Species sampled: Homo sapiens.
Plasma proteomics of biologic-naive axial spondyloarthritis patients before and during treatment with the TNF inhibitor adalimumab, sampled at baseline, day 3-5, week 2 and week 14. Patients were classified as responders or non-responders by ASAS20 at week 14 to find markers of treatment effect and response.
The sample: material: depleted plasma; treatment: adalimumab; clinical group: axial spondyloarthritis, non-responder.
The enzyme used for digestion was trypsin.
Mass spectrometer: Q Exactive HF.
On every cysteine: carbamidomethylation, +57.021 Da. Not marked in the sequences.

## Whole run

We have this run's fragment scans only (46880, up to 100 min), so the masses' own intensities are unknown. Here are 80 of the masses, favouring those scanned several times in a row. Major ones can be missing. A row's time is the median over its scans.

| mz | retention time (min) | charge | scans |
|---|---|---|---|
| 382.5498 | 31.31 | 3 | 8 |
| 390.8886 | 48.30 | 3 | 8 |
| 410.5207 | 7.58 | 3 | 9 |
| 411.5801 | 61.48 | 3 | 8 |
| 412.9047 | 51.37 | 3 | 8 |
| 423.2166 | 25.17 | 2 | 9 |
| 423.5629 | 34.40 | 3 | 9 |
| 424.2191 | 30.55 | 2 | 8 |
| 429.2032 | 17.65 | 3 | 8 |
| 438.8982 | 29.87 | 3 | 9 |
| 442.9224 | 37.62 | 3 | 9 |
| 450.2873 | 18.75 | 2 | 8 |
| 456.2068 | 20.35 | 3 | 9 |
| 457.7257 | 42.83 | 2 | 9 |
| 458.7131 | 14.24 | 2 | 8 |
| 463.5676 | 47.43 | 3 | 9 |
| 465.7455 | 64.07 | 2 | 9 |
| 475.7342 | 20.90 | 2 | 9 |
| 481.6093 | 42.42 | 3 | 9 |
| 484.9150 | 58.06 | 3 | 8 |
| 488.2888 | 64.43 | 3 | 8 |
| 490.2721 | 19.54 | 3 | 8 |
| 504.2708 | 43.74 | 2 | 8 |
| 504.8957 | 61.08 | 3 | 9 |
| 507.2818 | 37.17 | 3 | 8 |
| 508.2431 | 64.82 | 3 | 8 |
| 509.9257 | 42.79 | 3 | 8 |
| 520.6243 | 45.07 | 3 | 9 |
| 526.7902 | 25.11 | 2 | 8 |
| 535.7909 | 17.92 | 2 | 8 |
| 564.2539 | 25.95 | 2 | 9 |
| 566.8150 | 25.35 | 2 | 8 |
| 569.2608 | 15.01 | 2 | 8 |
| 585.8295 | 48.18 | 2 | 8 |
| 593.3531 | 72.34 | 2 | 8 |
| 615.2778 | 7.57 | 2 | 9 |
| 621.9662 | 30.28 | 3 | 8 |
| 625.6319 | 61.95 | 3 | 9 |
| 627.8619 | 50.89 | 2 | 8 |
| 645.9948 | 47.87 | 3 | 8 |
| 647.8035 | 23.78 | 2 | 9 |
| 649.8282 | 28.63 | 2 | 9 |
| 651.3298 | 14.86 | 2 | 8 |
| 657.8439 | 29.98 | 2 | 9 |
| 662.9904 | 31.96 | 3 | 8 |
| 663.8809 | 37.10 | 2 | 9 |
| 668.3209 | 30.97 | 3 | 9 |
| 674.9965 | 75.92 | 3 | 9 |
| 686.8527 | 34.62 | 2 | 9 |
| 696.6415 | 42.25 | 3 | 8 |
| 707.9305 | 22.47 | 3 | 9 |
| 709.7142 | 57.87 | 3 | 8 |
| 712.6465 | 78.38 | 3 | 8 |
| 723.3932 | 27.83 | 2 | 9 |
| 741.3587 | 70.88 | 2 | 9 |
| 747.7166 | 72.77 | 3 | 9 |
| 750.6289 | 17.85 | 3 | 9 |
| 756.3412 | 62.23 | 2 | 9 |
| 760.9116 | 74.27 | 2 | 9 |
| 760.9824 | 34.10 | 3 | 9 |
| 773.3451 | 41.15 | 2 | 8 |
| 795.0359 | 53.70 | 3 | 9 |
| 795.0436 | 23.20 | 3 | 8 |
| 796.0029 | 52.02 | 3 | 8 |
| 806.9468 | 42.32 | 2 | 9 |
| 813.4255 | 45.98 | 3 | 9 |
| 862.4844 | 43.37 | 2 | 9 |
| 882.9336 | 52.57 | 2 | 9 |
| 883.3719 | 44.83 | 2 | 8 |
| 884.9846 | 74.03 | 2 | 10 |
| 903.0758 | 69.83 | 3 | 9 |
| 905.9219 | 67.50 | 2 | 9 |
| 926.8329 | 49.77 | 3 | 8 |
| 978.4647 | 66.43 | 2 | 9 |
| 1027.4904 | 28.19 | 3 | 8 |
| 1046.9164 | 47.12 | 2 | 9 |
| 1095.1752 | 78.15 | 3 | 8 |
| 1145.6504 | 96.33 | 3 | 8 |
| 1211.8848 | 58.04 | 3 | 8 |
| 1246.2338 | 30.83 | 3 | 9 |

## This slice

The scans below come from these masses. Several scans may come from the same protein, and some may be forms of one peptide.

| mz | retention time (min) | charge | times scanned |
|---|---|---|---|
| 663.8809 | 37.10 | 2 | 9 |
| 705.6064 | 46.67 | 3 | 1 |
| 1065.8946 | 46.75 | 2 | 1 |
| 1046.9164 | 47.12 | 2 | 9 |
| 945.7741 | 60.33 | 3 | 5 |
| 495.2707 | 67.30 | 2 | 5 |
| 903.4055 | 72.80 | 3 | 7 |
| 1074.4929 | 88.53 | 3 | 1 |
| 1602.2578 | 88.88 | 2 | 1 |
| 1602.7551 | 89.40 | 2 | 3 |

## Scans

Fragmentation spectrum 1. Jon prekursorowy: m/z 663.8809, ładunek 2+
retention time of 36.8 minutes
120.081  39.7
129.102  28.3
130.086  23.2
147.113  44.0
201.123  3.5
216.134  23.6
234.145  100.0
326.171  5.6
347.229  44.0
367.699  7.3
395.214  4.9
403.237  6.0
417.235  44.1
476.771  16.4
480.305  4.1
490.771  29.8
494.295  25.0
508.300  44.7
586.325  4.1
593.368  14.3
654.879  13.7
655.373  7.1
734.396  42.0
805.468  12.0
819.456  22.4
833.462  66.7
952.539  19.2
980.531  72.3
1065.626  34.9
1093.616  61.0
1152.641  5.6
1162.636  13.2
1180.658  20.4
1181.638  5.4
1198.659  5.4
Fragment assignments: {"147.113": "y1+", "234.145": "y2+", "347.229": "y3+", "494.295": "y4+", "593.368": "y5+", "819.456": "y7+", "395.214": "b3+", "508.300": "b4+", "734.396": "b6+", "367.699": "b6++", "833.462": "b7+", "417.235": "b7++", "980.531": "b8+", "490.771": "b8++", "1093.616": "b9+", "1180.658": "b10+", "129.102": "y1-H2O+", "130.086": "y1-NH3+", "216.134": "y2-H2O+", "1152.641": "y10-H2O+", "1162.636": "b10-H2O+", "480.305": "a4+", "805.468": "a7+", "952.539": "a8+", "1065.626": "a9+", "654.879": "precursor-H2O++", "655.373": "precursor-NH3++", "201.123": "internal LS", "326.171": "internal PEV", "586.325": "internal PEVFL", "120.081": "Imm-F"}
Suggested sequence: RTHLPEVFLSK
Match confidence: firm
Source protein: Vitamin D-binding protein (GC, P02774)

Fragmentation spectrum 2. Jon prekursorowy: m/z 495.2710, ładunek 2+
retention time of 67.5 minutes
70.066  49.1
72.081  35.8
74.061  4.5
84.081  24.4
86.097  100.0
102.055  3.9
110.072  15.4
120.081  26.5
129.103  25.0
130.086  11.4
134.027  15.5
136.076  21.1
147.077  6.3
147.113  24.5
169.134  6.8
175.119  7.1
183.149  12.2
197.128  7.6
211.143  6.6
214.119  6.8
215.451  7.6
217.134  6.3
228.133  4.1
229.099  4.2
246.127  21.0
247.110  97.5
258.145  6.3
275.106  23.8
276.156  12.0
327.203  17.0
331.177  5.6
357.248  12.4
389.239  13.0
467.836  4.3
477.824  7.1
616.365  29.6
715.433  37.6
Fragment assignments: none made
Suggested sequence: unknown

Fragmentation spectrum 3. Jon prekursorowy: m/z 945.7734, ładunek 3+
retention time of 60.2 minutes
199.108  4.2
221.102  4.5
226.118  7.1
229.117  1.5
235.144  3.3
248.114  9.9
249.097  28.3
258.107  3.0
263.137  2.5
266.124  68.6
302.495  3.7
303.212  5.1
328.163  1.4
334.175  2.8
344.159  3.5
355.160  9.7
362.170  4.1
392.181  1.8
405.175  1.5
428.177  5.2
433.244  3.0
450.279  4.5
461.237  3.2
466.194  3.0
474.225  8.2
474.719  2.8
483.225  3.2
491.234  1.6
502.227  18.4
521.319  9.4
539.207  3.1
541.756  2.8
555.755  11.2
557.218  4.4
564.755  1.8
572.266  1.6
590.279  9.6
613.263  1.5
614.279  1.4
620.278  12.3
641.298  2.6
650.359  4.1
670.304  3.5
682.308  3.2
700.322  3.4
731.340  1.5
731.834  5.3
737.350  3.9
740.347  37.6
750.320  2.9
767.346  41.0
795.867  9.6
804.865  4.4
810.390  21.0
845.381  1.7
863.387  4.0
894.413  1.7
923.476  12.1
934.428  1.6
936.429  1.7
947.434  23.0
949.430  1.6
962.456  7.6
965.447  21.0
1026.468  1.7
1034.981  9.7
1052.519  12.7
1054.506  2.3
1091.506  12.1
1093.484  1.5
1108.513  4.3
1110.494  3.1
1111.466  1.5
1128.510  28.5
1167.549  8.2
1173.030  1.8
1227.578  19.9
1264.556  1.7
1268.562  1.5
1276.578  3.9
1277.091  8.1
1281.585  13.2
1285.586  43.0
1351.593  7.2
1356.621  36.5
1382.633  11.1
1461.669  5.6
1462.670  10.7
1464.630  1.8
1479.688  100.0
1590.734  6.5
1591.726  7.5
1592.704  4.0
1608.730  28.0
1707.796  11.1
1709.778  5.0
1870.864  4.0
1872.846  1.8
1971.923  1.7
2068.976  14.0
Fragment assignments: {"303.212": "y2+", "450.279": "y3+", "521.319": "y4+", "650.359": "y5+", "810.390": "y6+", "923.476": "y7+", "1052.519": "y8+", "1167.549": "y9+", "1281.585": "y10+", "641.298": "y10++", "1382.633": "y11+", "1479.688": "y12+", "740.347": "y12++", "1608.730": "y13+", "804.865": "y13++", "1707.796": "y14+", "1870.864": "y15+", "1971.923": "y16+", "2068.976": "y17+", "1034.981": "y17++", "1108.513": "y18++", "1173.030": "y19++", "1285.586": "y21++", "266.124": "b2+", "491.234": "b4+", "620.278": "b5+", "767.346": "b6+", "965.447": "b8+", "483.225": "b8++", "1128.510": "b9+", "564.755": "b9++", "1227.578": "b10+", "1356.621": "b11+", "1093.484": "b18++", "1264.556": "y10-NH3+", "1461.669": "y12-H2O+", "1462.670": "y12-NH3+", "731.340": "y12-H2O++", "731.834": "y12-NH3++", "1590.734": "y13-H2O+", "795.867": "y13-H2O++", "1026.468": "y17-NH3++", "1276.578": "y21-H2O++", "1277.091": "y21-NH3++", "248.114": "b2-H2O+", "249.097": "b2-NH3+", "750.320": "b6-NH3+", "947.434": "b8-H2O+", "474.225": "b8-H2O++", "474.719": "b8-NH3++", "1110.494": "b9-H2O+", "555.755": "b9-H2O++", "670.304": "b11-NH3++", "199.108": "internal PT", "226.118": "internal QP", "229.117": "internal VE", "235.144": "internal YV-CO", "258.107": "internal QE", "263.137": "internal YV", "344.159": "internal PTY-H2O", "355.160": "internal PQE", "362.170": "internal PTY", "392.181": "internal YVE", "405.175": "internal QEF", "428.177": "internal PTND", "461.237": "internal PTYV", "502.227": "internal PQEF", "557.218": "internal PTNDE", "590.279": "internal PTYVE", "1591.726": "y13-H2O+ 13C"}
Suggested sequence: HQPQEFPTYVEPTNDEICEAFRK
Match confidence: firm
Source protein: Vitamin D-binding protein (GC, P02774)

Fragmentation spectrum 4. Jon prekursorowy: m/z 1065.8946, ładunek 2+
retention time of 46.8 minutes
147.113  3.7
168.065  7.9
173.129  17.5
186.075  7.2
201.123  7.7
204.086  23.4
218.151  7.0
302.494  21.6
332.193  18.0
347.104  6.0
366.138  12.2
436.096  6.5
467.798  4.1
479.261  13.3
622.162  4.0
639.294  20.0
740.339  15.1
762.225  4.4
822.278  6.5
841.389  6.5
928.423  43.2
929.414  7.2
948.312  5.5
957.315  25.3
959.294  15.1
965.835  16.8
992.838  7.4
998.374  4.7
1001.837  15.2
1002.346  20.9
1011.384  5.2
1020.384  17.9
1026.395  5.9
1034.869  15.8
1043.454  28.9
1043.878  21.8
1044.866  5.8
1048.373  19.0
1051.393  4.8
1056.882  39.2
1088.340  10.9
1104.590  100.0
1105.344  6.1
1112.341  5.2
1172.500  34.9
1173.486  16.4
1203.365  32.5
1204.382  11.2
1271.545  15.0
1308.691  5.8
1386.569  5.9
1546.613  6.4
Fragment assignments: {"147.113": "y1+", "218.151": "y2+", "332.193": "y3+", "479.261": "y4+", "639.294": "y5+", "740.339": "y6+", "841.389": "y7+", "928.423": "y8+", "1043.454": "y9+", "1172.500": "y10+", "1271.545": "y11+", "1386.569": "y12+", "1546.613": "y13+", "965.835": "y16++", "201.123": "b2+", "959.294": "b8+", "1088.340": "b9+", "1203.365": "b10+", "957.315": "y16-NH3++", "173.129": "a2+", "1056.882": "precursor-H2O++", "436.096": "internal CCD"}
Suggested sequence: SLGECCDVEDSTTCFNAK, carrying a potassium ion in place of a proton (+37.956 Da) at an undetermined site
Match confidence: good
Source protein: Vitamin D-binding protein (GC, P02774)

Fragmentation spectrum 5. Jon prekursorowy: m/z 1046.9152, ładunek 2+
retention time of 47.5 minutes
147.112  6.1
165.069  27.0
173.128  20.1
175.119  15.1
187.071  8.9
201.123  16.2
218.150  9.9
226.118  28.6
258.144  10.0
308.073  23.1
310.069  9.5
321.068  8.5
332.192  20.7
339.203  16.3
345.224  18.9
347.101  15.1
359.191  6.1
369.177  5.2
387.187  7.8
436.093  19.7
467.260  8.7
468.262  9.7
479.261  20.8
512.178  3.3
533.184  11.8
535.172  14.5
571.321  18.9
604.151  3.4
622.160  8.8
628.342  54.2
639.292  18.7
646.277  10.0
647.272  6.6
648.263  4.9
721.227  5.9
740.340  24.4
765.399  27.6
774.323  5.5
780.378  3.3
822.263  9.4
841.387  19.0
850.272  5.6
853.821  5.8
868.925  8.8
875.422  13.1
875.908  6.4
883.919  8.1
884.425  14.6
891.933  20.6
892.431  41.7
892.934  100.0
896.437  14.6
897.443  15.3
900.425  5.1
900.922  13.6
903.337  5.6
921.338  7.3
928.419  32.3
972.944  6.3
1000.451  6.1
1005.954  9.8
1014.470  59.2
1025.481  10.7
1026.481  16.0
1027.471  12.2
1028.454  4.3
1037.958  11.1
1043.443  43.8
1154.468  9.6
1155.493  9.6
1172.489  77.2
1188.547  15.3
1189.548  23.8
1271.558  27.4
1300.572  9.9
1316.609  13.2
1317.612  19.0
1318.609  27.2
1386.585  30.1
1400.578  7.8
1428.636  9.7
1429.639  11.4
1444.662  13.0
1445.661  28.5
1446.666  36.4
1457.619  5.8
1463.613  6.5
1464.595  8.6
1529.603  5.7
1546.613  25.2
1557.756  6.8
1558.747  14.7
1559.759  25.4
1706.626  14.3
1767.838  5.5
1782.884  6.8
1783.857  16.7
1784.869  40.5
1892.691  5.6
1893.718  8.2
Compared with scan 4, this peptide measures about 37.96 Da lighter. The peaks in common include scan 4's y6+, y7+, y8+, y9+, y10+, y11+, y12+ and y13+. Moved by the same mass: scan 4's b8+ to 921.338.
Fragment assignments: {"147.112": "y1+", "218.150": "y2+", "332.192": "y3+", "479.261": "y4+", "639.292": "y5+", "740.340": "y6+", "841.387": "y7+", "928.419": "y8+", "1043.443": "y9+", "1172.489": "y10+", "1271.558": "y11+", "1386.585": "y12+", "1546.613": "y13+", "853.821": "y14++", "1892.691": "y16+", "201.123": "b2+", "258.144": "b3+", "387.187": "b4+", "921.338": "b8+", "1154.468": "y10-H2O+", "369.177": "b4-H2O+", "903.337": "b8-H2O+", "173.128": "a2+", "359.191": "a4+", "347.101": "internal GEC", "436.093": "internal CCD"}
Suggested sequence: SLGECCDVEDSTTCFNAK
Match confidence: firm
Source protein: Vitamin D-binding protein (GC, P02774)

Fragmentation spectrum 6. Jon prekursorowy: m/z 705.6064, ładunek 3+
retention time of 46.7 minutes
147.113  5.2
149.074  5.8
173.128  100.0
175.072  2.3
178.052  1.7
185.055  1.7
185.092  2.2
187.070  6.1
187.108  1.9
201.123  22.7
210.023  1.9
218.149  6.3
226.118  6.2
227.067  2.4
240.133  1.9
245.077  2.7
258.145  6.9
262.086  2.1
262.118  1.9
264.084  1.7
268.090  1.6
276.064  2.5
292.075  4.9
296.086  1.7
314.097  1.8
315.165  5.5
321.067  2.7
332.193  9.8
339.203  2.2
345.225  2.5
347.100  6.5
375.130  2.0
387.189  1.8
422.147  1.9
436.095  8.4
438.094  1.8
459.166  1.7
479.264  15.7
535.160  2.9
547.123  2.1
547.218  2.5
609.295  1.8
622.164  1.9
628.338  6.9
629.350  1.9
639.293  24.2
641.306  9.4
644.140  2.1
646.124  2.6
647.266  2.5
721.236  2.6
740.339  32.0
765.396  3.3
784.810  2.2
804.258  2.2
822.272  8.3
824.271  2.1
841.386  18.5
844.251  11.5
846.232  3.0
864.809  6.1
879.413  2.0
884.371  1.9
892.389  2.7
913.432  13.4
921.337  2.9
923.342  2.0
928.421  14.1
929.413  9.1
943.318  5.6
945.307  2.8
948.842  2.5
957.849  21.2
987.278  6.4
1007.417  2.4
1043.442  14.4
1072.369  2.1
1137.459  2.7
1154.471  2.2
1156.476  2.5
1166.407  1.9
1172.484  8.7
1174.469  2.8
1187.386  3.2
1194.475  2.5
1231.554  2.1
Relative to scan 5, the neutral mass is about 21.98 Da heavier. Recurring here: that scan's y2+, y3+, y4+, y5+, y6+, y7+, y8+ and y9+. Shifted by that mass, divided by the ion's charge: that scan's y10+ to 1194.475, y14++ to 864.809.
Fragment assignments: {"147.113": "y1+", "218.149": "y2+", "332.193": "y3+", "479.264": "y4+", "240.133": "y4++", "639.293": "y5+", "740.339": "y6+", "841.386": "y7+", "928.421": "y8+", "1043.442": "y9+", "1194.475": "y10+", "647.266": "y11++", "784.810": "y13++", "864.809": "y14++", "957.849": "y16++", "201.123": "b2+", "258.145": "b3+", "387.189": "b4+", "547.218": "b5+", "822.272": "b7+", "921.337": "b8+", "1072.369": "b9+", "1187.386": "b10+", "315.165": "y3-NH3+", "948.842": "y16-H2O++", "804.258": "b7-H2O+", "173.128": "a2+", "187.070": "internal GE", "262.086": "internal TC", "262.118": "internal FN", "276.064": "internal CD", "321.067": "internal CC", "347.100": "internal GEC", "375.130": "internal CDV", "422.147": "internal CFN", "436.095": "internal CCD", "535.160": "internal CCDV"}
Suggested sequence: SLGECCDVEDSTTCFNAK with a sodium ion in place of a proton (+21.982 Da); the site is not settled
Match confidence: good
Source protein: Vitamin D-binding protein (GC, P02774)

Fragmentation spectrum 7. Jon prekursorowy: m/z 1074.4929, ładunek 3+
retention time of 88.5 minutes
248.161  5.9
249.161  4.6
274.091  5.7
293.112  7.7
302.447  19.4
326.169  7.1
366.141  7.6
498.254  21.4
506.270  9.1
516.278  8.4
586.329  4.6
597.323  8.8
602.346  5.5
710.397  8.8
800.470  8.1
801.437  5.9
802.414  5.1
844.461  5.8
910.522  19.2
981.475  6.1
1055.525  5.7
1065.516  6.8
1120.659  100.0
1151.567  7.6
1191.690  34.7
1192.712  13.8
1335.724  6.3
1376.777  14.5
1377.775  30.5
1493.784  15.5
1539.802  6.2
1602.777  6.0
Fragment assignments: {"248.161": "y2+", "498.254": "y4+", "597.323": "y5+", "910.522": "y8+", "1120.659": "y10+", "1191.690": "y11+", "1376.777": "y13+", "293.112": "b2+", "1151.567": "y20-H2O++"}
Suggested sequence: EYAN(deam)Q(deam)FM(ox)WEYSTNYGQAPLSLLVSYTK
Match confidence: speculative
Alternatives: EYANQ(deam)FM(ox)WEYSTN(deam)YGQAPLSLLVSYTK - speculative; EYAN(deam)QFM(ox)WEYSTN(deam)YGQAPLSLLVSYTK - speculative; EYAN(deam)QFM(ox)WEYSTNYGQAPLSLLVSYTK at M+1 - speculative
Source protein: Vitamin D-binding protein (GC, P02774), if the peptide is right

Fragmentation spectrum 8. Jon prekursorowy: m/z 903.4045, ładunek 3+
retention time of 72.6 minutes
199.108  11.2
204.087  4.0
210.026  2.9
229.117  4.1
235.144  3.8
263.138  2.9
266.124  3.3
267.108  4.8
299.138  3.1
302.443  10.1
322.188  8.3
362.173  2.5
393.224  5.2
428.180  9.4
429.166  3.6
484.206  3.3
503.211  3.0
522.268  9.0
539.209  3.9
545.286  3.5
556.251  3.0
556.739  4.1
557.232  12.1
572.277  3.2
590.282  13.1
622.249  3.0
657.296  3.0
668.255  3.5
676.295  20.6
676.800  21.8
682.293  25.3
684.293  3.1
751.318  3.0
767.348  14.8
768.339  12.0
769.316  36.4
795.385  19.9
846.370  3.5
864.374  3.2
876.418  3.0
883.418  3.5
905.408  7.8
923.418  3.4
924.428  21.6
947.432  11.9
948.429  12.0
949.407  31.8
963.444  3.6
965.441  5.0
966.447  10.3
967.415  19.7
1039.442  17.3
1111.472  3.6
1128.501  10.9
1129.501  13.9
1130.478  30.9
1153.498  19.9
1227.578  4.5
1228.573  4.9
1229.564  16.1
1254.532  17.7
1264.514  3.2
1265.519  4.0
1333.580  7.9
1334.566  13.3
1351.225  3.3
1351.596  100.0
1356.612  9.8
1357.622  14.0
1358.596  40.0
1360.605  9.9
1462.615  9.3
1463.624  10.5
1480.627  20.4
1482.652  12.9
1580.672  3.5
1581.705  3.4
Fragment assignments: {"322.188": "y2+", "393.224": "y3+", "522.268": "y4+", "682.293": "y5+", "795.385": "y6+", "924.428": "y7+", "1039.442": "y8+", "1153.498": "y9+", "1254.532": "y10+", "1351.596": "y11+", "676.295": "y11++", "1480.627": "y12+", "267.108": "b2+", "768.339": "b6+", "966.447": "b8+", "1129.501": "b9+", "1228.573": "b10+", "1357.622": "b11+", "1333.580": "y11-H2O+", "1334.566": "y11-NH3+", "1462.615": "y12-H2O+", "1463.624": "y12-NH3+", "751.318": "b6-NH3+", "948.429": "b8-H2O+", "949.407": "b8-NH3+", "1111.472": "b9-H2O+", "556.251": "b9-H2O++", "556.739": "b9-NH3++", "199.108": "internal PT", "229.117": "internal VE", "235.144": "internal YV-CO", "263.138": "internal YV", "362.173": "internal PTY", "428.180": "internal PTND", "484.206": "internal Q(deam)PQE", "590.282": "internal PTYVE", "676.800": "y11++ 13C"}
Suggested sequence: HQ(deam)PQEFPTYVEPTNDEICEAFR
Match confidence: tentative
Alternatives: HQPQEFPTYVEPTNDEICEAFR at M+1 - speculative; HQPQ(deam)EFPTYVEPTNDEICEAFR - speculative
Source protein: Vitamin D-binding protein (GC, P02774)

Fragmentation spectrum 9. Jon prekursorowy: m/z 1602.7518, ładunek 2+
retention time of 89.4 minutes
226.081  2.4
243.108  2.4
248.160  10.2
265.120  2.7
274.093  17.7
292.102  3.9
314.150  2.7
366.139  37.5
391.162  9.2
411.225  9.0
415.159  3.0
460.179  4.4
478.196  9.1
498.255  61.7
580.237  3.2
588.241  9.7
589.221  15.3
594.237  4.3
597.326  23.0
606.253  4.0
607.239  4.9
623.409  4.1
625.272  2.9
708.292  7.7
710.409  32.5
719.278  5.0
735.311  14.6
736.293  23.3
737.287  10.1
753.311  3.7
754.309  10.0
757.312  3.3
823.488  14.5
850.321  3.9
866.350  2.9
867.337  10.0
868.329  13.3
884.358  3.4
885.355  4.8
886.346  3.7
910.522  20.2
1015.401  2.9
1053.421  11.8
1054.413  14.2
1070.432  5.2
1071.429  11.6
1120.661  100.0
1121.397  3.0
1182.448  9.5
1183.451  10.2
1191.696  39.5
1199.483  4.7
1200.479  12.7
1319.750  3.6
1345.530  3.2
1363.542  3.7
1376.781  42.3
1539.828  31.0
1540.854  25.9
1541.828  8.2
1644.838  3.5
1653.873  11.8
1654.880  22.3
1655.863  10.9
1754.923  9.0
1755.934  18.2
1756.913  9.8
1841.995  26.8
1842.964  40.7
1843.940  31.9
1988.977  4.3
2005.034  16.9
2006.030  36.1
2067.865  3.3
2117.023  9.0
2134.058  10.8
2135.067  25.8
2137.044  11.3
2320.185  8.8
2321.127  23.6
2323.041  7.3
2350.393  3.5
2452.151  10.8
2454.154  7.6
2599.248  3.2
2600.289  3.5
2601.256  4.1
Fragment assignments: {"248.160": "y2+", "411.225": "y3+", "498.255": "y4+", "597.326": "y5+", "710.409": "y6+", "823.488": "y7+", "910.522": "y8+", "1120.661": "y10+", "1191.696": "y11+", "1319.750": "y12+", "1376.781": "y13+", "1539.828": "y14+", "1654.880": "y15+", "1755.934": "y16+", "1842.964": "y17+", "2006.030": "y18+", "2135.067": "y19+", "2321.127": "y20+", "2452.151": "y21+", "2599.248": "y22+", "478.196": "b4+", "606.253": "b5+", "753.311": "b6+", "884.358": "b7+", "1070.432": "b8+", "1199.483": "b9+", "1988.977": "y18-NH3+", "2117.023": "y19-H2O+", "460.179": "b4-H2O+", "588.241": "b5-H2O+", "589.221": "b5-NH3+", "735.311": "b6-H2O+", "736.293": "b6-NH3+", "866.350": "b7-H2O+", "867.337": "b7-NH3+", "1053.421": "b8-NH3+", "1182.448": "b9-NH3+", "1345.530": "b10-NH3+", "265.120": "a2+", "243.108": "internal NQ", "594.237": "internal FMWE", "623.409": "internal PLSLLV", "1183.451": "b9-NH3+ 13C"}
Suggested sequence: EYANQFMWEYSTN(deam)YGQAPLSLLVSYTK
Match confidence: good
Source protein: Vitamin D-binding protein (GC, P02774)

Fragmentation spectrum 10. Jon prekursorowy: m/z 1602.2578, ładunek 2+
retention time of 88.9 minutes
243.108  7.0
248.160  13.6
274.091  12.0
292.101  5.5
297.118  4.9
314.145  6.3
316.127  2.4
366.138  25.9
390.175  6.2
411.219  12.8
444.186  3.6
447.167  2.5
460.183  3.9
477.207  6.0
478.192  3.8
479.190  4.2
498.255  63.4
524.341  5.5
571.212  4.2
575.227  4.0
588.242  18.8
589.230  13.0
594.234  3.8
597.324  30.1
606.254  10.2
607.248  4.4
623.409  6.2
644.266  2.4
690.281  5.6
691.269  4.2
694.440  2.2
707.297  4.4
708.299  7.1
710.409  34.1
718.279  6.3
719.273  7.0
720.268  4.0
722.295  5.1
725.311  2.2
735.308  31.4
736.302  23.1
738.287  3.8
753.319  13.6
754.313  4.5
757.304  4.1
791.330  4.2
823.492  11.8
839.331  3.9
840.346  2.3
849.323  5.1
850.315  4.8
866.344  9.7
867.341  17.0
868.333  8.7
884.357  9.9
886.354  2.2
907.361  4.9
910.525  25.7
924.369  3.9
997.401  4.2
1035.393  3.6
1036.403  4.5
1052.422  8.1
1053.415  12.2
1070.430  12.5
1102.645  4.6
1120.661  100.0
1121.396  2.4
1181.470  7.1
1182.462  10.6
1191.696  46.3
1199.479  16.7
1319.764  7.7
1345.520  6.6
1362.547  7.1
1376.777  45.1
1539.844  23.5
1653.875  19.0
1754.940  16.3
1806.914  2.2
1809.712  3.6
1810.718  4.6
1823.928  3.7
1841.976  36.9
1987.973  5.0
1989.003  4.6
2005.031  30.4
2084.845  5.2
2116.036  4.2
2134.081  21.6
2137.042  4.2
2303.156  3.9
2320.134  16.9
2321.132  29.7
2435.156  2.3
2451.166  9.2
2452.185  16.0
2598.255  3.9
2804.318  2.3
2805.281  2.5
Relative to scan 9, this peptide measures about 0.99 Da lighter. Recurring here: that scan's y6+, y7+, y8+, y10+, y11+, y12+, y13+ and y14+. Moved by the same mass: scan 9's y15+ to 1653.875, y16+ to 1754.940, y17+ to 1841.976, y18+ to 2005.031, y19+ to 2134.081.
Fragment assignments: {"248.160": "y2+", "411.219": "y3+", "498.255": "y4+", "597.324": "y5+", "710.409": "y6+", "823.492": "y7+", "910.525": "y8+", "1120.661": "y10+", "1191.696": "y11+", "1319.764": "y12+", "1376.777": "y13+", "1539.844": "y14+", "1653.875": "y15+", "1754.940": "y16+", "1841.976": "y17+", "2005.031": "y18+", "2134.081": "y19+", "2320.134": "y20+", "2451.166": "y21+", "2598.255": "y22+", "478.192": "b4+", "606.254": "b5+", "753.319": "b6+", "884.357": "b7+", "1070.430": "b8+", "1199.479": "b9+", "1362.547": "b10+", "1102.645": "y10-H2O+", "1823.928": "y17-H2O+", "1987.973": "y18-NH3+", "2116.036": "y19-H2O+", "460.183": "b4-H2O+", "588.242": "b5-H2O+", "589.230": "b5-NH3+", "735.308": "b6-H2O+", "736.302": "b6-NH3+", "866.344": "b7-H2O+", "867.341": "b7-NH3+", "1052.422": "b8-H2O+", "1053.415": "b8-NH3+", "1181.470": "b9-H2O+", "1182.462": "b9-NH3+", "1345.520": "b10-NH3+", "1809.712": "b14-H2O+", "1810.718": "b14-NH3+", "243.108": "internal NQ", "314.145": "internal ANQ", "316.127": "internal WE", "390.175": "internal NQF", "447.167": "internal MWE", "477.207": "internal YANQ", "479.190": "internal WEY", "524.341": "internal PLSLL", "594.234": "internal FMWE", "623.409": "internal PLSLLV", "2321.132": "y20+ 13C", "2452.185": "y21+ 13C"}
Suggested sequence: EYANQFMWEYSTNYGQAPLSLLVSYTK
Match confidence: firm
Source protein: Vitamin D-binding protein (GC, P02774)

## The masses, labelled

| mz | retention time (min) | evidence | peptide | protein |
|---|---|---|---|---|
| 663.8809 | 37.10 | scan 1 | RTHLPEVFLSK | GC |
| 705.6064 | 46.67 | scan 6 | SLGECCDVEDSTTCFNAK plus a sodium ion in place of a proton (+21.982 Da), site not determined | GC |
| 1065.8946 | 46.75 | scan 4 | SLGECCDVEDSTTCFNAK, carrying a potassium ion in place of a proton (+37.956 Da) at an undetermined site | GC |
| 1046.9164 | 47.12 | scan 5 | SLGECCDVEDSTTCFNAK | GC |
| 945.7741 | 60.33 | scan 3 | HQPQEFPTYVEPTNDEICEAFRK | GC |
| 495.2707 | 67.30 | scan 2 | not assigned | - |
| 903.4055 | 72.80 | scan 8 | HQ(deam)PQEFPTYVEPTNDEICEAFR (modification uncertain) | GC |
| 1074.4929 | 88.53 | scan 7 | EYAN(deam)Q(deam)FM(ox)WEYSTNYGQAPLSLLVSYTK (only a guess) | GC, if the peptide is right |
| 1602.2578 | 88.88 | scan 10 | EYANQFMWEYSTNYGQAPLSLLVSYTK | GC |
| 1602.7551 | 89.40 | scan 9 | EYANQFMWEYSTN(deam)YGQAPLSLLVSYTK | GC |

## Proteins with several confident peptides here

- Scans 1, 3, 4, 5, 6, 8, 9 and 10: 5 peptides of Vitamin D-binding protein (GC, P02774). These scans cover residues 128-150, 154-180, 353-363 and 371-388 of its 474 residues. Scan 7 may belong here too.